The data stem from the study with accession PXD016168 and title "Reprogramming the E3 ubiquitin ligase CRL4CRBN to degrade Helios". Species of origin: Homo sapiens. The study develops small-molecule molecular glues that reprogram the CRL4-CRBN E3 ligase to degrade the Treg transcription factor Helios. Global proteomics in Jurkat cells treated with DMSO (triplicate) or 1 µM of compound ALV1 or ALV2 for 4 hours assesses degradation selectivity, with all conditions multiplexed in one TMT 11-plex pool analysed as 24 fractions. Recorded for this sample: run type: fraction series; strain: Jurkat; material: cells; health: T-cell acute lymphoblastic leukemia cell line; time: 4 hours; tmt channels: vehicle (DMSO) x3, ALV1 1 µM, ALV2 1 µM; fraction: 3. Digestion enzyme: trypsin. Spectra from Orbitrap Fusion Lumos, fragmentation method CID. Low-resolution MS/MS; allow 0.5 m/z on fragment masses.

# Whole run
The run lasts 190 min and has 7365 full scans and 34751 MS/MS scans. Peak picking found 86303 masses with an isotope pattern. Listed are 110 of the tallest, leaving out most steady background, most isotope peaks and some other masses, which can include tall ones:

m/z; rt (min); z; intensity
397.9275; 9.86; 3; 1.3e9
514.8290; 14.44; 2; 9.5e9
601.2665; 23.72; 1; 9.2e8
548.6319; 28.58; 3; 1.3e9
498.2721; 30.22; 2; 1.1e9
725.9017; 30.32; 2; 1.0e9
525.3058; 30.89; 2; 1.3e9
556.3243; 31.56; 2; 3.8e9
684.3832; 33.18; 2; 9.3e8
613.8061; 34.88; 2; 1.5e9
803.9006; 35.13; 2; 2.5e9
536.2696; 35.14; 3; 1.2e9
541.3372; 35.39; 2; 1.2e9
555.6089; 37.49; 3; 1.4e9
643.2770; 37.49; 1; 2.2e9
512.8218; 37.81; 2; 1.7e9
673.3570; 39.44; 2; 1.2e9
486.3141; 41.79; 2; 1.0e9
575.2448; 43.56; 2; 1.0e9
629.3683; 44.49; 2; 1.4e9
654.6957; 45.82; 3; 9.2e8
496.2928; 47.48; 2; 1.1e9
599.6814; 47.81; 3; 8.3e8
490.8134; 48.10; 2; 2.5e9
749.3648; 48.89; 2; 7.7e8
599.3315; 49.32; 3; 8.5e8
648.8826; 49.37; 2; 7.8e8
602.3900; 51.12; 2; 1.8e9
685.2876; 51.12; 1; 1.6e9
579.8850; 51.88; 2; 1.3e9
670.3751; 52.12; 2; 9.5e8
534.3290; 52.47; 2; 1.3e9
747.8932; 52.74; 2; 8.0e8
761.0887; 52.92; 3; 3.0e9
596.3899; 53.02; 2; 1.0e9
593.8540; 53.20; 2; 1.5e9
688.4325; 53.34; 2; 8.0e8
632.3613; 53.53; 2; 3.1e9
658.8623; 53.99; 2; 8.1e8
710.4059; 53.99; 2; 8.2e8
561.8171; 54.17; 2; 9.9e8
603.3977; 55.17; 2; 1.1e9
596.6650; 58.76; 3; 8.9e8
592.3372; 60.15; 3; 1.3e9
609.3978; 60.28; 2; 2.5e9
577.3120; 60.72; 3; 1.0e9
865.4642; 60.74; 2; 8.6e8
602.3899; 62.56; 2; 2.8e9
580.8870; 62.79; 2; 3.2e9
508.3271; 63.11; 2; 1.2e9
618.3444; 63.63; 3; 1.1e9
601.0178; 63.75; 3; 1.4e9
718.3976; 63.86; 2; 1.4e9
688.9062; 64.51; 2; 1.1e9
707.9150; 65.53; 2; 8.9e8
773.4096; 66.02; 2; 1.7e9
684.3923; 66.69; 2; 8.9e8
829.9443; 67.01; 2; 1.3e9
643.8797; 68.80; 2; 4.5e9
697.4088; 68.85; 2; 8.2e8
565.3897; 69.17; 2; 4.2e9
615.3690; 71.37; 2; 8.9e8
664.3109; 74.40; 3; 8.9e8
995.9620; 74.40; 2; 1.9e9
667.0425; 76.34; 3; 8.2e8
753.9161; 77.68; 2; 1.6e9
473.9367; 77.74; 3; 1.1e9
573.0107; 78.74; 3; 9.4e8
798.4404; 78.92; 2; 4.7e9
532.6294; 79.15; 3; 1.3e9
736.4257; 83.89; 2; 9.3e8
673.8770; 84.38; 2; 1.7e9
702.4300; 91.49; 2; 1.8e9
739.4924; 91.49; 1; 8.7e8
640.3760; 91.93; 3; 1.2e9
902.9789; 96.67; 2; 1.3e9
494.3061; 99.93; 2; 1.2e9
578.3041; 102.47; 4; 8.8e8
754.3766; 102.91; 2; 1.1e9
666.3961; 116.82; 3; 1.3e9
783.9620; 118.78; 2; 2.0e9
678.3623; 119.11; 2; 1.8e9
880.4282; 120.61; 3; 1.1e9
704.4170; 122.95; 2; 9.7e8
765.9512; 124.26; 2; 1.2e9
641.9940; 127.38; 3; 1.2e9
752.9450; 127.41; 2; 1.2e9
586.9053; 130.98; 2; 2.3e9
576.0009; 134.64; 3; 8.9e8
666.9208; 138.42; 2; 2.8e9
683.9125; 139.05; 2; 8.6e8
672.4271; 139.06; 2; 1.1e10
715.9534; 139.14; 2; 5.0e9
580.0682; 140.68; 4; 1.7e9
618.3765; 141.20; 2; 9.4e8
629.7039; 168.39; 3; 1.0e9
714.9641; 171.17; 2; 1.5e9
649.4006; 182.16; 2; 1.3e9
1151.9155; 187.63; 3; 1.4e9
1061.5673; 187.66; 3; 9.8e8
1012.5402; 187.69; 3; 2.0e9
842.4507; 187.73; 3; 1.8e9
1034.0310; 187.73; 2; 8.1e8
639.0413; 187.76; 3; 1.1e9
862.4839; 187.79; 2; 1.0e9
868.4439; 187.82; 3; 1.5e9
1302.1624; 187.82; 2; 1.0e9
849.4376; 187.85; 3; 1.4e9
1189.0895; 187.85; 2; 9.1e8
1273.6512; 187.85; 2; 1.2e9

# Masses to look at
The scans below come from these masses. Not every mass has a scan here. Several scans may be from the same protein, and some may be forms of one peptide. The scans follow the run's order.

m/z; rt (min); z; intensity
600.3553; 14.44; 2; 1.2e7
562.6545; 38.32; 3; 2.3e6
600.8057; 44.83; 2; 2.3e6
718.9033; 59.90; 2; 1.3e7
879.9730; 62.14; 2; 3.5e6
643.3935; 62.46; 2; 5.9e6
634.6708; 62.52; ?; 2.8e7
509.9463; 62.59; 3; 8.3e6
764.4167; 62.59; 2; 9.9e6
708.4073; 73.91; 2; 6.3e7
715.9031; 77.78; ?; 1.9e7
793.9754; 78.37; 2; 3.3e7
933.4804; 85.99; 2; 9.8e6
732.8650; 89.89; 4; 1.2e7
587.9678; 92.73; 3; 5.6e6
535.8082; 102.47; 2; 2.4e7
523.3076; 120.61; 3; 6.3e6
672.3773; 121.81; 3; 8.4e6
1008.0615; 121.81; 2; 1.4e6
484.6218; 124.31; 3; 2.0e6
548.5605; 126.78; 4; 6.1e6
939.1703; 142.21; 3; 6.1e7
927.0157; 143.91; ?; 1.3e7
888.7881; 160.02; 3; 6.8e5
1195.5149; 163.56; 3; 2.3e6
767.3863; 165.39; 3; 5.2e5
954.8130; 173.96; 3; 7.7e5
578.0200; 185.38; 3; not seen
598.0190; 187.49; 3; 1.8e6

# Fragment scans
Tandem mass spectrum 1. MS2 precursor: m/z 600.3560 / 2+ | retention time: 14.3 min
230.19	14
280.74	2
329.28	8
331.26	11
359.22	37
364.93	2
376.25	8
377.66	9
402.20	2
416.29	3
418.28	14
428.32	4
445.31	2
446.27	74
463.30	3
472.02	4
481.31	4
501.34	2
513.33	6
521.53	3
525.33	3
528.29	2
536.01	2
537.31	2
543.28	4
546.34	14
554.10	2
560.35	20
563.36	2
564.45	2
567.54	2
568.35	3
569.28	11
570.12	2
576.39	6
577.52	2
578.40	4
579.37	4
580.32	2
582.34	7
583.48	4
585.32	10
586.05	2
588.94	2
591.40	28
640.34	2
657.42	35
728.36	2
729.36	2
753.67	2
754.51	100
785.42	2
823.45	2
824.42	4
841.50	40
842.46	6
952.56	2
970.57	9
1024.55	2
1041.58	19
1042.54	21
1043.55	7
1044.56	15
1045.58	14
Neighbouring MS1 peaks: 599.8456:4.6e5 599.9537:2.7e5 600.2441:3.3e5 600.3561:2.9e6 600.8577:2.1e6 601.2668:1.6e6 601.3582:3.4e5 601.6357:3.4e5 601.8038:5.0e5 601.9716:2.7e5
Labelled peaks:
m/z 329.28: y4²⁺
m/z 331.26: a1
m/z 359.22: b1
m/z 376.25: y1
m/z 377.66: y5²⁺
m/z 418.28: a2
m/z 428.32: b2-H2O
m/z 445.31: y2-H2O
m/z 446.27: b2
m/z 463.30: y2
m/z 525.33: b3-H2O
m/z 543.28: b3
m/z 560.35: y3
m/z 591.40: p-H2O²⁺
m/z 657.42: y4
m/z 754.51: y5
m/z 824.42: b6
m/z 841.50: y6
m/z 842.46: y6 M+1
Ranking:
1) [TMT6plex]-ESPPPSK[TMT6plex] (99%)

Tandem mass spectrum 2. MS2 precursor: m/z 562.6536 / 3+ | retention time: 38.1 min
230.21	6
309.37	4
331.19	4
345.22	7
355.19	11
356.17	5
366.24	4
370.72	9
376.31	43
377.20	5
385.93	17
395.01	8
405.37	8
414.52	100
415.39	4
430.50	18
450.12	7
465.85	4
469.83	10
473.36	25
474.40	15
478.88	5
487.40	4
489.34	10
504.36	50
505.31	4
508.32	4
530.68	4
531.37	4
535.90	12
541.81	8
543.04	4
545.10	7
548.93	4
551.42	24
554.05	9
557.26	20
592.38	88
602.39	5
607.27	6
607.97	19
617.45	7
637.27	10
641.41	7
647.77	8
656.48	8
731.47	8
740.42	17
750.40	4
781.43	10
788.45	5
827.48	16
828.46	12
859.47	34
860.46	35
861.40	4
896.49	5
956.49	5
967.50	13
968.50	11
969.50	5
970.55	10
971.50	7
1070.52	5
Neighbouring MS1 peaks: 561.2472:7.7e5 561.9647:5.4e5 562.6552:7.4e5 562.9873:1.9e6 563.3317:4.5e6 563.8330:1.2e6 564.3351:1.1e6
Labelled peaks:
m/z 345.22: b1
m/z 376.31: y1
m/z 377.20: y1 M+1
m/z 385.93: b6-H2O²⁺
m/z 395.01: b6²⁺
m/z 414.52: y5²⁺
m/z 430.50: b7²⁺
m/z 469.83: b8-H2O²⁺
m/z 473.36: y2
m/z 478.88: b8²⁺
m/z 535.90: y8²⁺
m/z 592.38: y9²⁺
m/z 602.39: y3
m/z 788.45: b6
m/z 827.48: y5
m/z 859.47: b7
m/z 956.49: b8
m/z 1070.52: y8
Ranking:
1) [TMT6plex]-DTGLTAAPQEPK[TMT6plex] (99%)

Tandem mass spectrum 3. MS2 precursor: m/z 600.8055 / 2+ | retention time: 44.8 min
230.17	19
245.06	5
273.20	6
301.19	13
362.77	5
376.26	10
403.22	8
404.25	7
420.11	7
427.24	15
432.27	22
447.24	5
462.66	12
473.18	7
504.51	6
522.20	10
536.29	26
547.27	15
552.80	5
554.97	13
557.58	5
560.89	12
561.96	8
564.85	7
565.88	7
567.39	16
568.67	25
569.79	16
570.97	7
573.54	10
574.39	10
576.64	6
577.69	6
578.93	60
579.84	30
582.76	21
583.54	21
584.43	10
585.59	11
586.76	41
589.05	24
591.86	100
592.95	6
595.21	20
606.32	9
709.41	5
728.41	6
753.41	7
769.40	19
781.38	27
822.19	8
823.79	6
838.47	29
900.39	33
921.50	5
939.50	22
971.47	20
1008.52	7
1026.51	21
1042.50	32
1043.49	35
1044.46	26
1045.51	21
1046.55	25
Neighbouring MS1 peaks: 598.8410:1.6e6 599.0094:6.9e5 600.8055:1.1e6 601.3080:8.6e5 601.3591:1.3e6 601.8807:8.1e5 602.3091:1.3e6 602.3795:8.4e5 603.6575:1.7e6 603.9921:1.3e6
Labelled peaks:
m/z 245.06: y2-NH3
m/z 273.20: a1
m/z 301.19: b1
m/z 403.22: y4-NH3
m/z 420.11: y4
m/z 432.27: b2
m/z 567.39: a3
m/z 591.86: p-H2O²⁺
m/z 595.21: b3
m/z 606.32: y5
m/z 753.41: a4
m/z 769.40: y6
m/z 781.38: b4
m/z 838.47: b5
m/z 900.39: y7
m/z 921.50: b6-H2O
m/z 939.50: b6
m/z 1008.52: b7-H2O
m/z 1026.51: b7
Ranking:
1) [TMT6plex]-AMYWGTSR (99%)

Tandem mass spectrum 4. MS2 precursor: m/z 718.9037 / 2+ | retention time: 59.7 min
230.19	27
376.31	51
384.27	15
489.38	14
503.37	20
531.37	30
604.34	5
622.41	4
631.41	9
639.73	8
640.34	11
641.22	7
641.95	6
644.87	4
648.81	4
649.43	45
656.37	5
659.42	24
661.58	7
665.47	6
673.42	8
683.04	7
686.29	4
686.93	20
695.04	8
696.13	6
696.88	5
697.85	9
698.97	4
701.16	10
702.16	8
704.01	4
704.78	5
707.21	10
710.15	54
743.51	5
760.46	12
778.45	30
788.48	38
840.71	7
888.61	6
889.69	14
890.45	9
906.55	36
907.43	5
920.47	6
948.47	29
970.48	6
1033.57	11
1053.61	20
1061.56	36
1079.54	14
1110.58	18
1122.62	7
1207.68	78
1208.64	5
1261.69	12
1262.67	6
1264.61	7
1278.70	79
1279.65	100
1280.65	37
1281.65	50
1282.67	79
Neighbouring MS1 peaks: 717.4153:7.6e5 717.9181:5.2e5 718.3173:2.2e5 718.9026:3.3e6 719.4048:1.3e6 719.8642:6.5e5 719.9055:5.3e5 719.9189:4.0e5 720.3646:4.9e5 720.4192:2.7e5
Labelled peaks:
m/z 376.31: y1
m/z 384.27: b2
m/z 489.38: y2
m/z 503.37: a3
m/z 531.37: b3
m/z 631.41: y3-H2O or a4
m/z 649.43: y3
m/z 659.42: b4
m/z 710.15: p-H2O²⁺
m/z 760.46: y4-H2O or a5
m/z 778.45: y4
m/z 788.48: b5
m/z 888.61: y5-H2O
m/z 906.55: y5
m/z 907.43: y5 M+1
m/z 920.47: a6
m/z 948.47: b6
m/z 1033.57: a7
m/z 1053.61: y6
m/z 1061.56: b7
m/z 1110.58: y7
Ranking:
1) [TMT6plex]-PGFQEC[Carbamidomethyl]IK[TMT6plex] (99%)

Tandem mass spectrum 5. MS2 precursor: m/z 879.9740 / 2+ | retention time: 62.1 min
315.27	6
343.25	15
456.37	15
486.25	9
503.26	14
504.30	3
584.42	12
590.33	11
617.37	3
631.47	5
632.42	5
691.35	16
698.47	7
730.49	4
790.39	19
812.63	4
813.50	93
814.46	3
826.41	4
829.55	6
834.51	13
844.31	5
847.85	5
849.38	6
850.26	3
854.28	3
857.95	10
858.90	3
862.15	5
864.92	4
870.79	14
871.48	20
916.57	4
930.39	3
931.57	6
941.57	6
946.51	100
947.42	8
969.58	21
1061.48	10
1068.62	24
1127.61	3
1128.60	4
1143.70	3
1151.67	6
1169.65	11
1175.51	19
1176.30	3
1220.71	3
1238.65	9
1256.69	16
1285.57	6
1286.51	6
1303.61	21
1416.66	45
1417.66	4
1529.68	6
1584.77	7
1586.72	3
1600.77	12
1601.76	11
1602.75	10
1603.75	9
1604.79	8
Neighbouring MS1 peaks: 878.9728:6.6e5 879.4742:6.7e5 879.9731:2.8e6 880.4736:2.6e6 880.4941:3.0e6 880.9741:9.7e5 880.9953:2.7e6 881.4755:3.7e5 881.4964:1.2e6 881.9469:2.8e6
Labelled peaks:
m/z 315.27: a1
m/z 343.25: b1
m/z 456.37: b2
m/z 486.25: y4-NH3
m/z 503.26: y4
m/z 504.30: y4 M+1
m/z 584.42: b3
m/z 590.33: y5
m/z 691.35: y6
m/z 698.47: b4
m/z 790.39: y7
m/z 813.50: b5
m/z 814.46: b5 M+1
m/z 870.79: p-H2O²⁺
m/z 941.57: a7
m/z 946.51: y9
m/z 947.42: y9 M+1
m/z 969.58: b7
m/z 1061.48: y10
m/z 1068.62: b8
m/z 1151.67: b9-H2O
m/z 1169.65: b9
m/z 1175.51: y11
m/z 1238.65: b10-H2O
m/z 1256.69: b10
m/z 1285.57: y12-H2O
m/z 1286.51: y12-NH3
m/z 1303.61: y12
m/z 1416.66: y13
m/z 1417.66: y13 M+1
m/z 1584.77: b13
Ranking:
1) [TMT6plex]-ILQNDGVVTSPC[Carbamidomethyl]AR (99%)

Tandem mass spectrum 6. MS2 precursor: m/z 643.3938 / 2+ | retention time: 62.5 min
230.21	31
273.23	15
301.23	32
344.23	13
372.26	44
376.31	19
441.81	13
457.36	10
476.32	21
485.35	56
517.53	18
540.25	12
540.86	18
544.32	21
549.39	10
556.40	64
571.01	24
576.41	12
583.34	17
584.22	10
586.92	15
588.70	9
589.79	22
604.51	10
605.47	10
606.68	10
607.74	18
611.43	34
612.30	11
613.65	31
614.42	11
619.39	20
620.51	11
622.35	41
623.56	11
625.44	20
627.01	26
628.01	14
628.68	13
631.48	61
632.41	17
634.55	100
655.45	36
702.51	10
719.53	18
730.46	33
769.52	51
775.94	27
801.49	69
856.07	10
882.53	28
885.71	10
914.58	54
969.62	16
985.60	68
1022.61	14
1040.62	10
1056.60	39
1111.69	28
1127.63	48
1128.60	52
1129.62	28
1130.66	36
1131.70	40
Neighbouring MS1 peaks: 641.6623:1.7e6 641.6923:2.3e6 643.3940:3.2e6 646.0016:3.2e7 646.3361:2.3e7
Labelled peaks:
m/z 273.23: a1
m/z 301.23: b1
m/z 344.23: a2
m/z 372.26: b2
m/z 457.36: a3
m/z 485.35: b3
m/z 556.40: b4
m/z 631.48: y6
m/z 632.41: y6 M+1
m/z 634.55: p-H2O²⁺
m/z 655.45: b5
m/z 730.46: y7
m/z 769.52: b6
m/z 801.49: y8
m/z 882.53: b7
m/z 914.58: y9
m/z 969.62: b8
m/z 985.60: y10
m/z 1022.61: b9-H2O
m/z 1040.62: b9
m/z 1111.69: b10
Ranking:
1) [TMT6plex]-AALAVNISAAR (99%)

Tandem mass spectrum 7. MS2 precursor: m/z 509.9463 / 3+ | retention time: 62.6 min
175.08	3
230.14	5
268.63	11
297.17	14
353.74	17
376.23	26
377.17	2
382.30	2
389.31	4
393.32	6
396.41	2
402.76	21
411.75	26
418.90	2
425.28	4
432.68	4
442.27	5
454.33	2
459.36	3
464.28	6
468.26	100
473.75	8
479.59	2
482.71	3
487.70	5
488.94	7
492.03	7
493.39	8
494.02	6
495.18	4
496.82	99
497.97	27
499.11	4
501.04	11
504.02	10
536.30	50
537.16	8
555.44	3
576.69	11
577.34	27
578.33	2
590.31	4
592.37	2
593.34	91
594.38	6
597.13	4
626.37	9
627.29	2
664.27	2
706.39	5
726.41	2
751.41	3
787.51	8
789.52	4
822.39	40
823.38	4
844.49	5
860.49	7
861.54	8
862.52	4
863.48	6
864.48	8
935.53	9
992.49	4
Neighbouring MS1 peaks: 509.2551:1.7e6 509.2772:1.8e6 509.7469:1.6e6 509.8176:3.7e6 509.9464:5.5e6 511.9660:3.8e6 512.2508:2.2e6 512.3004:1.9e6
Labelled peaks:
m/z 268.63: y2²⁺
m/z 297.17: y3²⁺ or b3²⁺
m/z 353.74: y4²⁺
m/z 376.23: y1 or b5²⁺
m/z 389.31: y5²⁺
m/z 402.76: b6-H2O²⁺
m/z 411.75: b6²⁺
m/z 432.68: y6²⁺
m/z 468.26: y7²⁺ or b7²⁺
m/z 496.82: b8²⁺
m/z 504.02: p-H2O³⁺
m/z 536.30: y2
m/z 537.16: y2 M+1
m/z 593.34: y3 or b3
m/z 664.27: b4
m/z 706.39: y4
m/z 751.41: b5
m/z 822.39: b6
m/z 823.38: b6 M+1
m/z 864.48: y6
m/z 935.53: y7 or b7
m/z 992.49: b8
Ranking:
1) [TMT6plex]-EFSASAIGC[Carbamidomethyl]K[TMT6plex] (99%)

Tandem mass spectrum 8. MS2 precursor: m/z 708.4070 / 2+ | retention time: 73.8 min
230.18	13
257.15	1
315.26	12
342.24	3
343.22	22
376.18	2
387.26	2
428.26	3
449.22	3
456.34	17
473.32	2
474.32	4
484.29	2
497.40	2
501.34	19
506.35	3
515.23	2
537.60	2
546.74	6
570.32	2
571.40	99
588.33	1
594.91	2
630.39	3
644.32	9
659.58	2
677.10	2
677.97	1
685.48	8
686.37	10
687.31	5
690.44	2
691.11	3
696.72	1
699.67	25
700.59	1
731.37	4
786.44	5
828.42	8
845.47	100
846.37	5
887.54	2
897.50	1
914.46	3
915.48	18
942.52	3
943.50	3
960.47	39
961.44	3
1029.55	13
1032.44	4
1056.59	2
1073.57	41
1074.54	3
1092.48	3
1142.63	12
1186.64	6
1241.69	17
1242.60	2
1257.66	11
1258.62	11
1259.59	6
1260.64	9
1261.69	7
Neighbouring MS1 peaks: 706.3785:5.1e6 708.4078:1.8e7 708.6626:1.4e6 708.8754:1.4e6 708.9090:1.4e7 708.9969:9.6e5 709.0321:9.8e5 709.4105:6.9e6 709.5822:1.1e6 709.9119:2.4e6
Labelled peaks:
m/z 315.26: a1
m/z 343.22: b1
m/z 387.26: y3
m/z 428.26: a2
m/z 456.34: b2
m/z 484.29: y4-NH3
m/z 501.34: y4
m/z 571.40: b3
m/z 630.39: y5
m/z 685.48: b4
m/z 699.67: p-H2O²⁺
m/z 731.37: y6
m/z 786.44: b5
m/z 828.42: y7-NH3
m/z 845.47: y7
m/z 846.37: y7 M+1
m/z 897.50: b6-H2O
m/z 915.48: b6
m/z 942.52: y8-H2O
m/z 960.47: y8
m/z 961.44: y8 M+1
m/z 1029.55: b7
m/z 1073.57: y9
m/z 1074.54: y9 M+1
m/z 1142.63: b8
m/z 1241.69: b9
m/z 1242.60: b9 M+1
Ranking:
1) [TMT6plex]-IIN[Deamidated]NTENLVR (90%)
2) [TMT6plex]-IINN[Deamidated]TENLVR (5%)
Too few site-determining ions to place the modification firmly.

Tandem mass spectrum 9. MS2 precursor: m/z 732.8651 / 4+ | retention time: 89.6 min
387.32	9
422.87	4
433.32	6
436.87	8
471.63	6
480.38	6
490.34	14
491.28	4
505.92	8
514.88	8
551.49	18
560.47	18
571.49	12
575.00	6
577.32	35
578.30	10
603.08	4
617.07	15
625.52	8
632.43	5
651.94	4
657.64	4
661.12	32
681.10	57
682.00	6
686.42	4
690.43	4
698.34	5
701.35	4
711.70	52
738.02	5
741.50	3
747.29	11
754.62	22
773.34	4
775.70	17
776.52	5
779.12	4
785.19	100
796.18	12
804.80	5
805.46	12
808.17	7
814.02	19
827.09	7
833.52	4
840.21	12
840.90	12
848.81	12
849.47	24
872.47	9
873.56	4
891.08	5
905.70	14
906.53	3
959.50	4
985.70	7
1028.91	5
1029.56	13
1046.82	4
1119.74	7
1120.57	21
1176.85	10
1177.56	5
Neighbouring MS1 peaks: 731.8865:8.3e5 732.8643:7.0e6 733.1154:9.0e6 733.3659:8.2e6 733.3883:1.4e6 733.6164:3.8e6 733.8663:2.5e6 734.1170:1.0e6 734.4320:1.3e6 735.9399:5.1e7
Labelled peaks:
m/z 387.32: b4²⁺
m/z 433.32: y2
m/z 436.87: b5²⁺
m/z 480.38: b6²⁺
m/z 490.34: y3
m/z 491.28: y3 M+1
m/z 577.32: y4
m/z 578.30: y4 M+1
m/z 617.07: b8²⁺
m/z 661.12: y11²⁺
m/z 681.10: b9²⁺
m/z 690.43: y5
m/z 711.70: y12²⁺
m/z 747.29: b17³⁺
m/z 754.62: b10²⁺
m/z 773.34: b4
m/z 785.19: y13²⁺
m/z 814.02: b19³⁺
m/z 833.52: b12²⁺
m/z 848.81: y14²⁺ or y21-H2O³⁺
m/z 872.47: b5
m/z 873.56: b5 M+1
m/z 891.08: b13²⁺
m/z 905.70: y15²⁺
m/z 959.50: b6
m/z 985.70: y16²⁺
m/z 1028.91: y17²⁺
m/z 1176.85: b18²⁺
Ranking:
1) [TMT6plex]-HYQDVSC[Carbamidomethyl]LQFTGDSSHFISGGK[TMT6plex] (99%)

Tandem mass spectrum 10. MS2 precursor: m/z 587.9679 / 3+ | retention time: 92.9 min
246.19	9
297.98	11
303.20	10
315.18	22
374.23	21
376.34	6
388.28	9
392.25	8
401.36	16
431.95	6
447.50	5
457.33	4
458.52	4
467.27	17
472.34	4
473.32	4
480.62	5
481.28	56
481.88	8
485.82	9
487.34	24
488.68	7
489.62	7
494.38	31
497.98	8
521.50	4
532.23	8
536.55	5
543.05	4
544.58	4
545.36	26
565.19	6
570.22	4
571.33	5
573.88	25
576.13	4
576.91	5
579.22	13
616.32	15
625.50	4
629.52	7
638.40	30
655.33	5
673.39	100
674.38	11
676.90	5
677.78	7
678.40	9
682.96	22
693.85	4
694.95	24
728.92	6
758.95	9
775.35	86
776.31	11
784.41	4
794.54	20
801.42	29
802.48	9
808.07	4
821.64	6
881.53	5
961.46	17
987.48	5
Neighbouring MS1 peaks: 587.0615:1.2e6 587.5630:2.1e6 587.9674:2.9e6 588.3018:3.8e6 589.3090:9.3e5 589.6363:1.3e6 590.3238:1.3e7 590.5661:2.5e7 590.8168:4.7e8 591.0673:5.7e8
Labelled peaks:
m/z 246.19: y2
m/z 374.23: y3
m/z 388.28: b5²⁺
m/z 401.36: y7²⁺
m/z 481.28: b6²⁺
m/z 487.34: y4
m/z 494.38: y8²⁺
m/z 532.23: b3
m/z 545.36: b7²⁺
m/z 571.33: b4-H2O
m/z 573.88: b8²⁺
m/z 616.32: y5
m/z 638.40: b9²⁺
m/z 655.33: y6-H2O
m/z 673.39: y6
m/z 674.38: y6 M+1
m/z 694.95: b10²⁺
m/z 758.95: b11²⁺
m/z 775.35: b5
m/z 776.31: b5 M+1
m/z 784.41: y7-NH3
m/z 794.54: b12²⁺
m/z 801.42: y7
m/z 802.48: y7 M+1
m/z 961.46: b6
m/z 987.48: y8
Ranking:
1) [TMT6plex]-NTSGWWQGELQAR (99%)

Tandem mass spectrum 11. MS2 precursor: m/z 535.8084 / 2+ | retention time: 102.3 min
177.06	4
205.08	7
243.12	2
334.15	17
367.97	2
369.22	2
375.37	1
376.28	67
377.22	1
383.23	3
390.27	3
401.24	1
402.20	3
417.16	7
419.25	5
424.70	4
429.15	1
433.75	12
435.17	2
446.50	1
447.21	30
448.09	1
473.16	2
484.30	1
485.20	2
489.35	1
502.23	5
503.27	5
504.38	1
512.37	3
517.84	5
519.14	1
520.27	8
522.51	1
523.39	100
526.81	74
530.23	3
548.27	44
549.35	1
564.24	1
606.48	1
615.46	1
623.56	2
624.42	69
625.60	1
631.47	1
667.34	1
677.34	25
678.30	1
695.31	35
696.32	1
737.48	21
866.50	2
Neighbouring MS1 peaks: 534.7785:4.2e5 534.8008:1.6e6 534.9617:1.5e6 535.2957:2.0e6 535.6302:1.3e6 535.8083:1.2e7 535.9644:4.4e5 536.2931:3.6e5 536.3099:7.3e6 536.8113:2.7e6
Labelled peaks:
m/z 177.06: a2
m/z 205.08: b2
m/z 334.15: b3
m/z 376.28: y1
m/z 377.22: y1 M+1
m/z 419.25: a4
m/z 433.75: y5²⁺
m/z 447.21: b4
m/z 448.09: b4 M+1
m/z 520.27: a5
m/z 523.39: y2
m/z 526.81: p-H2O²⁺
m/z 530.23: b5-H2O
m/z 548.27: b5
m/z 549.35: b5 M+1
m/z 624.42: y3
m/z 625.60: y3 M+1
m/z 677.34: b6-H2O
m/z 678.30: b6-H2O M+1
m/z 695.31: b6
m/z 696.32: b6 M+1
m/z 737.48: y4
Ranking:
1) GFELTFK[TMT6plex] (98%)

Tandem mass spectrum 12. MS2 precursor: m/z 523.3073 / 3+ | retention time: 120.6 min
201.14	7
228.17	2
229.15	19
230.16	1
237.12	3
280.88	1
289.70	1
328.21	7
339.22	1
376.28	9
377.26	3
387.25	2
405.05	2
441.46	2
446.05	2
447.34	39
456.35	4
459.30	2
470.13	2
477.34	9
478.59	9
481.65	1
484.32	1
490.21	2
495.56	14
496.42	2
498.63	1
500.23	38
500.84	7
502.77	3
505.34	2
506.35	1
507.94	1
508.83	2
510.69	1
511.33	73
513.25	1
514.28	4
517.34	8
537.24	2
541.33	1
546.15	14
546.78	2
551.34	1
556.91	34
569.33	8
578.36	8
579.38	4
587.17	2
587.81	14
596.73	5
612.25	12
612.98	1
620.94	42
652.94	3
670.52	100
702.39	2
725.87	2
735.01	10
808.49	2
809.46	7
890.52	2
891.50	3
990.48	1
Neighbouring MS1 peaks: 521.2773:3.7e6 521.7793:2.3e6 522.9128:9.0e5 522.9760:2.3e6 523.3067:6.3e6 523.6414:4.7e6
Labelled peaks:
m/z 201.14: a2
m/z 229.15: b2
m/z 328.21: b3
m/z 376.28: y1
m/z 377.26: y1 M+1
m/z 447.34: y9³⁺
m/z 456.35: b4
m/z 500.23: y6²⁺
m/z 517.34: p-H2O³⁺
m/z 556.91: y7²⁺
m/z 569.33: b5
m/z 587.81: b10-H2O²⁺
m/z 620.94: y8²⁺
m/z 670.52: y9²⁺
m/z 735.01: y10²⁺
m/z 890.52: b8-H2O
m/z 891.50: b8-NH3
Ranking:
1) VEVQLPELFHK[TMT6plex] (99%)

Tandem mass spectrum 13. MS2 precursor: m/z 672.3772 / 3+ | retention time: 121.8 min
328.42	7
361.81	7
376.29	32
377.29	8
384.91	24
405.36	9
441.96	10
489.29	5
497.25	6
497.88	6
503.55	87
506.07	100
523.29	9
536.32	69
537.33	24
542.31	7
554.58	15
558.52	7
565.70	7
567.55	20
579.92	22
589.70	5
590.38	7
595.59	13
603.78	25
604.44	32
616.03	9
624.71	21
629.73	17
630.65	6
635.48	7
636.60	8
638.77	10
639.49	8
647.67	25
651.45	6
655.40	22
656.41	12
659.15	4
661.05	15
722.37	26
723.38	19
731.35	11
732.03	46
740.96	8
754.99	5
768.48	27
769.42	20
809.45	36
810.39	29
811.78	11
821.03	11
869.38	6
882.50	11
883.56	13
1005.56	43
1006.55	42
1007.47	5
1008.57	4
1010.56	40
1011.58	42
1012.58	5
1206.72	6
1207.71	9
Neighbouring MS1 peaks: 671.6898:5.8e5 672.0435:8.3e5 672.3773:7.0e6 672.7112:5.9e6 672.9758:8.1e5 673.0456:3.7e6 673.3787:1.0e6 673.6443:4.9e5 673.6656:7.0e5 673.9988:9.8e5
Labelled peaks:
m/z 361.81: y3²⁺
m/z 376.29: y1
m/z 377.29: y1 M+1
m/z 384.91: b5²⁺
m/z 405.36: y4²⁺
m/z 441.96: b6²⁺
m/z 503.55: y6²⁺
m/z 506.07: b7²⁺
m/z 536.32: y2
m/z 537.33: y2 M+1
m/z 542.31: b3
m/z 554.58: b8²⁺
m/z 567.55: y7²⁺
m/z 603.78: b9²⁺
m/z 624.71: y8²⁺
m/z 647.67: b10²⁺
m/z 655.40: b4
m/z 656.41: b4 M+1
m/z 722.37: y3
m/z 768.48: b5
m/z 809.45: y4
m/z 882.50: b6
m/z 1005.56: y6
m/z 1010.56: b7
m/z 1206.72: b9
Ranking:
1) [TMT6plex]-SPQLLNQPVSWC[Carbamidomethyl]K[TMT6plex] (99%)

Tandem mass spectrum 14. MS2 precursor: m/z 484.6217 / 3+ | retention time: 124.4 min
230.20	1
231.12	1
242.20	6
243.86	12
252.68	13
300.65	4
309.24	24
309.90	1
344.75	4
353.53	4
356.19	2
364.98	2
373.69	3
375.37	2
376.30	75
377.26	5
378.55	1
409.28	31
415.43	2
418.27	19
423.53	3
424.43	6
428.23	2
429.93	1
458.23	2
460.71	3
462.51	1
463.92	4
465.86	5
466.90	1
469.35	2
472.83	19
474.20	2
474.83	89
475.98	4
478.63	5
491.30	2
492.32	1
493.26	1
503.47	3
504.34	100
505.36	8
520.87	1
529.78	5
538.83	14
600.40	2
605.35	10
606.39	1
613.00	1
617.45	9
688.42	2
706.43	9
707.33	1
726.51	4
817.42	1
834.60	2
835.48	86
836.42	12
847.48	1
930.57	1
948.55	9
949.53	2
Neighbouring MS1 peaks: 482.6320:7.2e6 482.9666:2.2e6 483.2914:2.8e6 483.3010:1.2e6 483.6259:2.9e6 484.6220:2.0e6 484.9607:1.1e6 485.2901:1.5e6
Labelled peaks:
m/z 252.68: y2²⁺
m/z 309.24: y3²⁺
m/z 344.75: b4-H2O²⁺
m/z 373.69: y4²⁺
m/z 376.30: y1
m/z 377.26: y1 M+1
m/z 409.28: b5-H2O²⁺
m/z 418.27: b5²⁺
m/z 424.43: y5²⁺
m/z 465.86: b6-H2O²⁺
m/z 474.83: b6²⁺
m/z 504.34: y2
m/z 505.36: y2 M+1
m/z 529.78: b7-H2O²⁺
m/z 538.83: b7²⁺
m/z 600.40: y3-NH3
m/z 605.35: b3
m/z 606.39: b3 M+1
m/z 617.45: y3
m/z 688.42: b4-H2O
m/z 706.43: b4
m/z 707.33: b4 M+1
m/z 835.48: b5
m/z 836.42: b5 M+1
m/z 948.55: b6
m/z 949.53: b6 M+1
Ranking:
1) [TMT6plex]-DLFTELQK[TMT6plex] (99%)

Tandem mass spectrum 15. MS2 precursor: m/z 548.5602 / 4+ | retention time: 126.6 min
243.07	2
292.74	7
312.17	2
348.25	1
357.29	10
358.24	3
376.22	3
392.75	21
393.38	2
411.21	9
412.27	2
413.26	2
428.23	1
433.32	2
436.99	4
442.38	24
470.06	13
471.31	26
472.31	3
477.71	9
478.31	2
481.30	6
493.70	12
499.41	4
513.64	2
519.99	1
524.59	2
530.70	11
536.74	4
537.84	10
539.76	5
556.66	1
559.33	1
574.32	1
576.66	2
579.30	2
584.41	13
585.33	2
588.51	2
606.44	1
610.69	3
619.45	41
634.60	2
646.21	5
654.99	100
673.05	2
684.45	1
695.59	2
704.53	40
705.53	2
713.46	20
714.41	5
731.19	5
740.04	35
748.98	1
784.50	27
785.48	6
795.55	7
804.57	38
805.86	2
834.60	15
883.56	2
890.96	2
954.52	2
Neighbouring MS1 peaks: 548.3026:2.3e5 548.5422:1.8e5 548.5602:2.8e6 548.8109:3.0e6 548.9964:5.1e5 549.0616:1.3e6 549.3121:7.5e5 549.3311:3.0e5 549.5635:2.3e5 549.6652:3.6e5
Labelled peaks:
m/z 357.29: b4²⁺
m/z 392.75: b5²⁺
m/z 411.21: y3
m/z 412.27: y3 M+1
m/z 442.38: b6²⁺
m/z 470.06: y12³⁺
m/z 471.31: b2
m/z 481.30: y8²⁺
m/z 493.70: y13³⁺
m/z 537.84: y9²⁺
m/z 584.41: b3
m/z 585.33: b3 M+1
m/z 619.45: y10²⁺
m/z 654.99: y11²⁺
m/z 704.53: y12²⁺
m/z 713.46: b4
m/z 714.41: b4 M+1
m/z 740.04: y13²⁺
m/z 784.50: b5
m/z 785.48: b5 M+1
m/z 795.55: y14-H2O²⁺
m/z 804.57: y14²⁺
m/z 834.60: b13²⁺
m/z 890.96: b14²⁺
Ranking:
1) [TMT6plex]-QILEAVAYLHENGIVHR (99%)

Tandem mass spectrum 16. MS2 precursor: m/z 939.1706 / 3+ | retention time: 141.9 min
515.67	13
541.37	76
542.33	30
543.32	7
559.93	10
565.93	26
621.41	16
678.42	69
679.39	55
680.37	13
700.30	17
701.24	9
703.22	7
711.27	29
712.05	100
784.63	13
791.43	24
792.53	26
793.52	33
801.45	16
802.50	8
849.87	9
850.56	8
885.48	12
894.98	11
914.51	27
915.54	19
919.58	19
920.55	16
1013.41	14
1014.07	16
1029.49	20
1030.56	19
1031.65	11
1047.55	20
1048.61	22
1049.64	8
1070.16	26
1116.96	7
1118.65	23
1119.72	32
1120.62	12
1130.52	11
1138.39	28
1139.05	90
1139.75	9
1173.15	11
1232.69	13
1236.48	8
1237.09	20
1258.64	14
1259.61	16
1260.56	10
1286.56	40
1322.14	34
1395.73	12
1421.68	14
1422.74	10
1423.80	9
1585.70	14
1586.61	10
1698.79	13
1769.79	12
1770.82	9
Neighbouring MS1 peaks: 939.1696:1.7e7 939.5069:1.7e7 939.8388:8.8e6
Labelled peaks:
m/z 541.37: y5
m/z 542.33: y5 M+1
m/z 559.93: y10²⁺
m/z 565.93: b8²⁺
m/z 678.42: y6
m/z 700.30: b4
m/z 701.24: b4 M+1
m/z 791.43: y7
m/z 801.45: b5
m/z 802.50: b5 M+1
m/z 914.51: b6
m/z 915.54: b6 M+1
m/z 919.58: y8
m/z 1029.49: b7
m/z 1047.55: y9
m/z 1118.65: y10
m/z 1130.52: b8
m/z 1138.39: b17²⁺
m/z 1236.48: b19²⁺
m/z 1258.64: b9
m/z 1421.68: b10
m/z 1422.74: b10 M+1
Ranking:
1) [TMT6plex]-QDNLTIDTQYYLAQQIHPVVAR (99%)

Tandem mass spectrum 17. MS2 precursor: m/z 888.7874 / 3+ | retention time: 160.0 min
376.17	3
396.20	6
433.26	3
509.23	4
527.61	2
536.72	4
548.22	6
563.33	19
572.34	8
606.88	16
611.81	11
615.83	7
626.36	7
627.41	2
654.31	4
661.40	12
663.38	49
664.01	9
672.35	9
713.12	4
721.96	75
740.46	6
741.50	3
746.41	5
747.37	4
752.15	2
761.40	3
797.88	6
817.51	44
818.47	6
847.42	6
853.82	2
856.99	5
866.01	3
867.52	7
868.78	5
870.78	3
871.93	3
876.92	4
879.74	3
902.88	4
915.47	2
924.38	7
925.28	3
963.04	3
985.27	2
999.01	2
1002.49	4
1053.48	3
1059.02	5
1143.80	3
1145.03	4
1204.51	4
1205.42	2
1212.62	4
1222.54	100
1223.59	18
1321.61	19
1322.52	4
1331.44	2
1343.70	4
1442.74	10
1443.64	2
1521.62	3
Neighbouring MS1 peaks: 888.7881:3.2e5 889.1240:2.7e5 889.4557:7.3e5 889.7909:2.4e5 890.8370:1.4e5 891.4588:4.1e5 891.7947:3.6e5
Labelled peaks:
m/z 376.17: y3
m/z 433.26: y4
m/z 548.22: y5
m/z 563.33: y9²⁺
m/z 606.88: b12-H2O²⁺
m/z 611.81: y10²⁺
m/z 615.83: b12²⁺
m/z 661.40: y6
m/z 663.38: b13-H2O²⁺
m/z 672.35: b13²⁺
m/z 721.96: b14²⁺
m/z 746.41: b6
m/z 817.51: b7
m/z 818.47: b7 M+1
m/z 924.38: y17²⁺
m/z 1002.49: b18²⁺
m/z 1059.02: b19²⁺
m/z 1145.03: b21²⁺
m/z 1204.51: y10-H2O
m/z 1205.42: y10-H2O M+1
m/z 1212.62: b12-H2O
m/z 1222.54: y10
m/z 1223.59: y10 M+1
m/z 1321.61: y11
m/z 1322.52: y11 M+1
m/z 1343.70: b13
m/z 1442.74: b14
m/z 1443.64: b14 M+1
Ranking:
1) [TMT6plex]-SVTASAAPGTASLVPDYWIDGSNR (90%)

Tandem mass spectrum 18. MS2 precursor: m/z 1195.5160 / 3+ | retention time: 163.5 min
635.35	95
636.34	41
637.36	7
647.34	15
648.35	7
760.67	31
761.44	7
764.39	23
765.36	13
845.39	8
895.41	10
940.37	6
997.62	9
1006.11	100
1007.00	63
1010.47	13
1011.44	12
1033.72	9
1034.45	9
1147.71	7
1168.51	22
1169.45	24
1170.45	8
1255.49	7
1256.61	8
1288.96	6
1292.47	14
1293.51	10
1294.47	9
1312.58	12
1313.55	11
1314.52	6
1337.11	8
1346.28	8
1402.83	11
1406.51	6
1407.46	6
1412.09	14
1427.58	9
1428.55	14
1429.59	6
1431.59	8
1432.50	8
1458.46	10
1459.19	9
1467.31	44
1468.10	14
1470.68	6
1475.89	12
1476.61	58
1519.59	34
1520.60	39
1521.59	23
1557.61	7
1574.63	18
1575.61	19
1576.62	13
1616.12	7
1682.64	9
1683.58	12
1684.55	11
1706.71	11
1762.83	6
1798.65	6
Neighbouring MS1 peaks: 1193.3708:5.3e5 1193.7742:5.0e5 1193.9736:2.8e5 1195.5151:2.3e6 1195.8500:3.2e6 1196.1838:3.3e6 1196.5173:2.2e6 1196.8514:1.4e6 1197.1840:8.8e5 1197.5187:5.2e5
Labelled peaks:
m/z 635.35: y5
m/z 636.34: y5 M+1
m/z 647.34: b3
m/z 648.35: b3 M+1
m/z 764.39: y6
m/z 765.36: y6 M+1
m/z 845.39: b5
m/z 895.41: y7
m/z 1006.11: b15²⁺
m/z 1010.47: y8
m/z 1033.72: y18²⁺
m/z 1034.45: a7
m/z 1168.51: y10
m/z 1255.49: y11
m/z 1292.47: b9
m/z 1293.51: b9 M+1
m/z 1312.58: y12
m/z 1313.55: y12 M+1
m/z 1406.51: b10
m/z 1407.46: b10 M+1
m/z 1412.09: y25-H2O²⁺
m/z 1427.58: y13
m/z 1475.89: b24²⁺
m/z 1519.59: b11
m/z 1520.60: b11 M+1
m/z 1557.61: y14-NH3
m/z 1574.63: y14
m/z 1575.61: y14 M+1
m/z 1682.64: b12
Ranking:
1) [TMT6plex]-C[Carbamidomethyl]PC[Carbamidomethyl]PTC[Carbamidomethyl]GTENIYDNVFDGSGTDMEPSLYR (99%)

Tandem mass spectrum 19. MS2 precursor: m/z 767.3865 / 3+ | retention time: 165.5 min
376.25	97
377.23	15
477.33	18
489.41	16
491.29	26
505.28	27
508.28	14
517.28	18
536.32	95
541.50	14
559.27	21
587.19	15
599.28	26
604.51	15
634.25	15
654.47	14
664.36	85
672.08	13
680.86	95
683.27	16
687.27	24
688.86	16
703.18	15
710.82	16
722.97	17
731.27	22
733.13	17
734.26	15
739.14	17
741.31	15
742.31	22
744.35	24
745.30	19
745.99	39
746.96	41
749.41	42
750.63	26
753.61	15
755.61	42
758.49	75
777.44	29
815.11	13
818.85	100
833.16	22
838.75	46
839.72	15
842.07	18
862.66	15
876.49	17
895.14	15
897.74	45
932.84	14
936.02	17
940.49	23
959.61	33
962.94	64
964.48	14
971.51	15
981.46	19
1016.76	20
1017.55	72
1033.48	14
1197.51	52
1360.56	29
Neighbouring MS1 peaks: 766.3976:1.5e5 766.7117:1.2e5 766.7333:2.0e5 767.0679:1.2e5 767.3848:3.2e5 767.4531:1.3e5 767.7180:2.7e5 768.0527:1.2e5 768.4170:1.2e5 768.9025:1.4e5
Labelled peaks:
m/z 376.25: y1
m/z 377.23: y1 M+1
m/z 536.32: y2
m/z 599.28: b8²⁺
m/z 664.36: y3
m/z 680.86: b9²⁺
m/z 687.27: b4
m/z 742.31: y9²⁺
m/z 777.44: y4
m/z 818.85: b11²⁺
m/z 940.49: y5
m/z 962.94: b13²⁺
m/z 964.48: b6-NH3
m/z 981.46: b6
m/z 1197.51: b8
m/z 1360.56: b9
Ranking:
1) [TMT6plex]-NTLEMYTDYYLQC[Carbamidomethyl]K[TMT6plex] (99%)

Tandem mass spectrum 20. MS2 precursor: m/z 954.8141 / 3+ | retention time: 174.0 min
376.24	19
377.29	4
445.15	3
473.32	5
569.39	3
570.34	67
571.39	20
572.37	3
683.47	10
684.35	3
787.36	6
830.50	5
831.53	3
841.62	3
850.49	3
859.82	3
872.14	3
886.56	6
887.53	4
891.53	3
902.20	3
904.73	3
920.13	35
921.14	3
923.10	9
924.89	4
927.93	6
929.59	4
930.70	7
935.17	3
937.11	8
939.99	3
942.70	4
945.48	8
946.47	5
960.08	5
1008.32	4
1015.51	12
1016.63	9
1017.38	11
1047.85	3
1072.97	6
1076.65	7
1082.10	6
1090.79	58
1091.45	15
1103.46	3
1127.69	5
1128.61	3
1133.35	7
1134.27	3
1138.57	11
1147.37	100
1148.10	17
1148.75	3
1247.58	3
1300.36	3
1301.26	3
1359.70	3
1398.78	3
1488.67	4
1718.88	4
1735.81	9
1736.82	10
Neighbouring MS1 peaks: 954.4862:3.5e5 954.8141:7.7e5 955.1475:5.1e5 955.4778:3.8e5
Labelled peaks: no assignments
Ranking: no confident match

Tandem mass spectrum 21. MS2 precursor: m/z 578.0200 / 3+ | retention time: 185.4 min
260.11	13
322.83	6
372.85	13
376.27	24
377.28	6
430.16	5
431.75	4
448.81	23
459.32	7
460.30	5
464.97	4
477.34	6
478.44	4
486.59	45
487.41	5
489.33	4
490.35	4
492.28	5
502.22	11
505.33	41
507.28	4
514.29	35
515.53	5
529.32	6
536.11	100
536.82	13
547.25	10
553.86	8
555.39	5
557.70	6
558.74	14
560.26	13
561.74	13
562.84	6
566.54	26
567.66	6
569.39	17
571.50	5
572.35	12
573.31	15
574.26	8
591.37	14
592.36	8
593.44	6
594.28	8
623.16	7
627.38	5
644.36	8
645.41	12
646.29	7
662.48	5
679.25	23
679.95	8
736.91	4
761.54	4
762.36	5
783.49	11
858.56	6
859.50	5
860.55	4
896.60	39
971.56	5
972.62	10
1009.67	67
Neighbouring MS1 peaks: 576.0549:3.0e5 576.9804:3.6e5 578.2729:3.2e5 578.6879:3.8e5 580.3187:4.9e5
Labelled peaks:
m/z 376.27: y1
m/z 377.28: y1 M+1
m/z 459.32: y2-H2O
m/z 477.34: y2
m/z 486.59: b6²⁺
m/z 489.33: a2
m/z 536.11: b7²⁺
m/z 558.74: y8²⁺
m/z 571.50: b8²⁺
m/z 572.35: p-H2O³⁺
m/z 573.31: y3-H2O
m/z 591.37: y3
m/z 644.36: y4-H2O
m/z 645.41: y4-NH3
m/z 646.29: y4-NH3 M+1
m/z 662.48: y4
m/z 679.25: b10²⁺
m/z 761.54: y5
m/z 858.56: b5
m/z 971.56: b6
Ranking:
1) [TMT6plex]-WTVELIVANTK[TMT6plex] (90%)

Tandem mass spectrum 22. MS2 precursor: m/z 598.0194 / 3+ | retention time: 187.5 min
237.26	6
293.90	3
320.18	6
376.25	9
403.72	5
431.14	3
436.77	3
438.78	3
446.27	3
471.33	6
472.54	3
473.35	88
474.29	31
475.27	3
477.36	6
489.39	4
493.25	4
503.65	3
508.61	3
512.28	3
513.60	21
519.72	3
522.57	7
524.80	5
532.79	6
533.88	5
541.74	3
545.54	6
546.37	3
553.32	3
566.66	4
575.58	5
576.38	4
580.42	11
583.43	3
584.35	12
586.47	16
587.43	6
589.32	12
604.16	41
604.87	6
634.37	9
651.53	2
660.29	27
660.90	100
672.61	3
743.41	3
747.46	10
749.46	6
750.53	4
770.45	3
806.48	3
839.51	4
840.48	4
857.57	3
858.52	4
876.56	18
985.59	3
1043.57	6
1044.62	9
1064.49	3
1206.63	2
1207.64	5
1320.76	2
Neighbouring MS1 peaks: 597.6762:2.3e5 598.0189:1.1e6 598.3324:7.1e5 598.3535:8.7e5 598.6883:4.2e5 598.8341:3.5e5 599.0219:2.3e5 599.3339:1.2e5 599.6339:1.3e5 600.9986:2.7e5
Labelled peaks:
m/z 237.26: y2²⁺
m/z 376.25: y1
m/z 471.33: b2
m/z 473.35: y2
m/z 474.29: y2 M+1
m/z 513.60: b7-H2O²⁺
m/z 584.35: b3
m/z 586.47: y3
m/z 587.43: y3 M+1
m/z 604.16: b8²⁺
m/z 604.87: y8²⁺
m/z 660.29: b9²⁺
m/z 749.46: y4
m/z 770.45: b5
m/z 839.51: b6-H2O
m/z 857.57: b6
m/z 1043.57: b7
m/z 1206.63: b8
Ranking:
1) [TMT6plex]-QLLDASWYLPK[TMT6plex] (99%)

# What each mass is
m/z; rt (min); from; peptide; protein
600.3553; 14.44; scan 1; [TMT6plex]-ESPPPSK[TMT6plex]; LPXN
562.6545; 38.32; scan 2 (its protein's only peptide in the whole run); [TMT6plex]-DTGLTAAPQEPK[TMT6plex]; CRACD (rests on one peptide)
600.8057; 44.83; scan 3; [TMT6plex]-AMYWGTSR; KCNAB2 (or a close relative)
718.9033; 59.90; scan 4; [TMT6plex]-PGFQEC[Carbamidomethyl]IK[TMT6plex]; ITGAL
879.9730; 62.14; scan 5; [TMT6plex]-ILQNDGVVTSPC[Carbamidomethyl]AR; KLHL25
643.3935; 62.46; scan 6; [TMT6plex]-AALAVNISAAR; CCT6A
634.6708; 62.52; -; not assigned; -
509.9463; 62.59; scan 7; [TMT6plex]-EFSASAIGC[Carbamidomethyl]K[TMT6plex]; KLHL25
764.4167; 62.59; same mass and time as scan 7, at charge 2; [TMT6plex]-EFSASAIGC[Carbamidomethyl]K[TMT6plex]; KLHL25
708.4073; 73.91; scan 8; [TMT6plex]-IIN[Deamidated]NTENLVR (site uncertain); PSAT1
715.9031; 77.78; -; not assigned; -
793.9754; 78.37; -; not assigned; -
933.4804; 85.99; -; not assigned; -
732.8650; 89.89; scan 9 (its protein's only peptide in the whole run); [TMT6plex]-HYQDVSC[Carbamidomethyl]LQFTGDSSHFISGGK[TMT6plex]; WDR18 (rests on one peptide)
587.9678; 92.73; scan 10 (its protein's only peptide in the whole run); [TMT6plex]-NTSGWWQGELQAR; ITSN2 (rests on one peptide)
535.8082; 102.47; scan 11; GFELTFK[TMT6plex]; DDOST
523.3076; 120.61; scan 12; VEVQLPELFHK[TMT6plex]; KCNAB2
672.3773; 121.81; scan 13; [TMT6plex]-SPQLLNQPVSWC[Carbamidomethyl]K[TMT6plex]; POLA1
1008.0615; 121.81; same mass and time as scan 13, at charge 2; [TMT6plex]-SPQLLNQPVSWC[Carbamidomethyl]K[TMT6plex]; POLA1
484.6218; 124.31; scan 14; [TMT6plex]-DLFTELQK[TMT6plex]; ITGAL
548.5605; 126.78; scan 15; [TMT6plex]-QILEAVAYLHENGIVHR; CAMK4
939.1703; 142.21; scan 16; [TMT6plex]-QDNLTIDTQYYLAQQIHPVVAR; POLA1
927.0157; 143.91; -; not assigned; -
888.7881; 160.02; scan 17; [TMT6plex]-SVTASAAPGTASLVPDYWIDGSNR; CAMK4
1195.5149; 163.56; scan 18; [TMT6plex]-C[Carbamidomethyl]PC[Carbamidomethyl]PTC[Carbamidomethyl]GTENIYDNVFDGSGTDMEPSLYR; POLA1
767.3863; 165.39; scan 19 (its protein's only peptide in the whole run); [TMT6plex]-NTLEMYTDYYLQC[Carbamidomethyl]K[TMT6plex]; SNX14 (rests on one peptide)
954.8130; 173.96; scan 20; not assigned; -
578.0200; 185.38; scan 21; [TMT6plex]-WTVELIVANTK[TMT6plex]; LAS1L
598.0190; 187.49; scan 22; [TMT6plex]-QLLDASWYLPK[TMT6plex]; MPST

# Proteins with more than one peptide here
- Scans 3 and 12: 2 peptides of Voltage-gated potassium channel subunit beta-2 (KCNAB2, Q13303). These scans cover residues 182-189 and 225-235 of its 367 residues. 1 of the peptides could also come from a close relative.
- Scans 4 and 14: 2 peptides of Integrin alpha-L (ITGAL, P20701). These scans cover residues 145-152 and 322-329 of its 1170 residues.
- Scans 5 and 7: 2 peptides of Kelch-like protein 25 (KLHL25, Q9H0H3). These scans cover residues 276-289 and 332-341 of its 589 residues.
- Scans 13, 16 and 18: 3 peptides of DNA polymerase alpha catalytic subunit (POLA1, P09884). These scans cover residues 503-515, 1201-1222 and 1281-1309 of its 1462 residues.
- Scans 15 and 17: 2 peptides of Calcium/calmodulin-dependent protein kinase type IV (CAMK4, Q16566). These scans cover residues 16-39 and 147-163 of its 473 residues.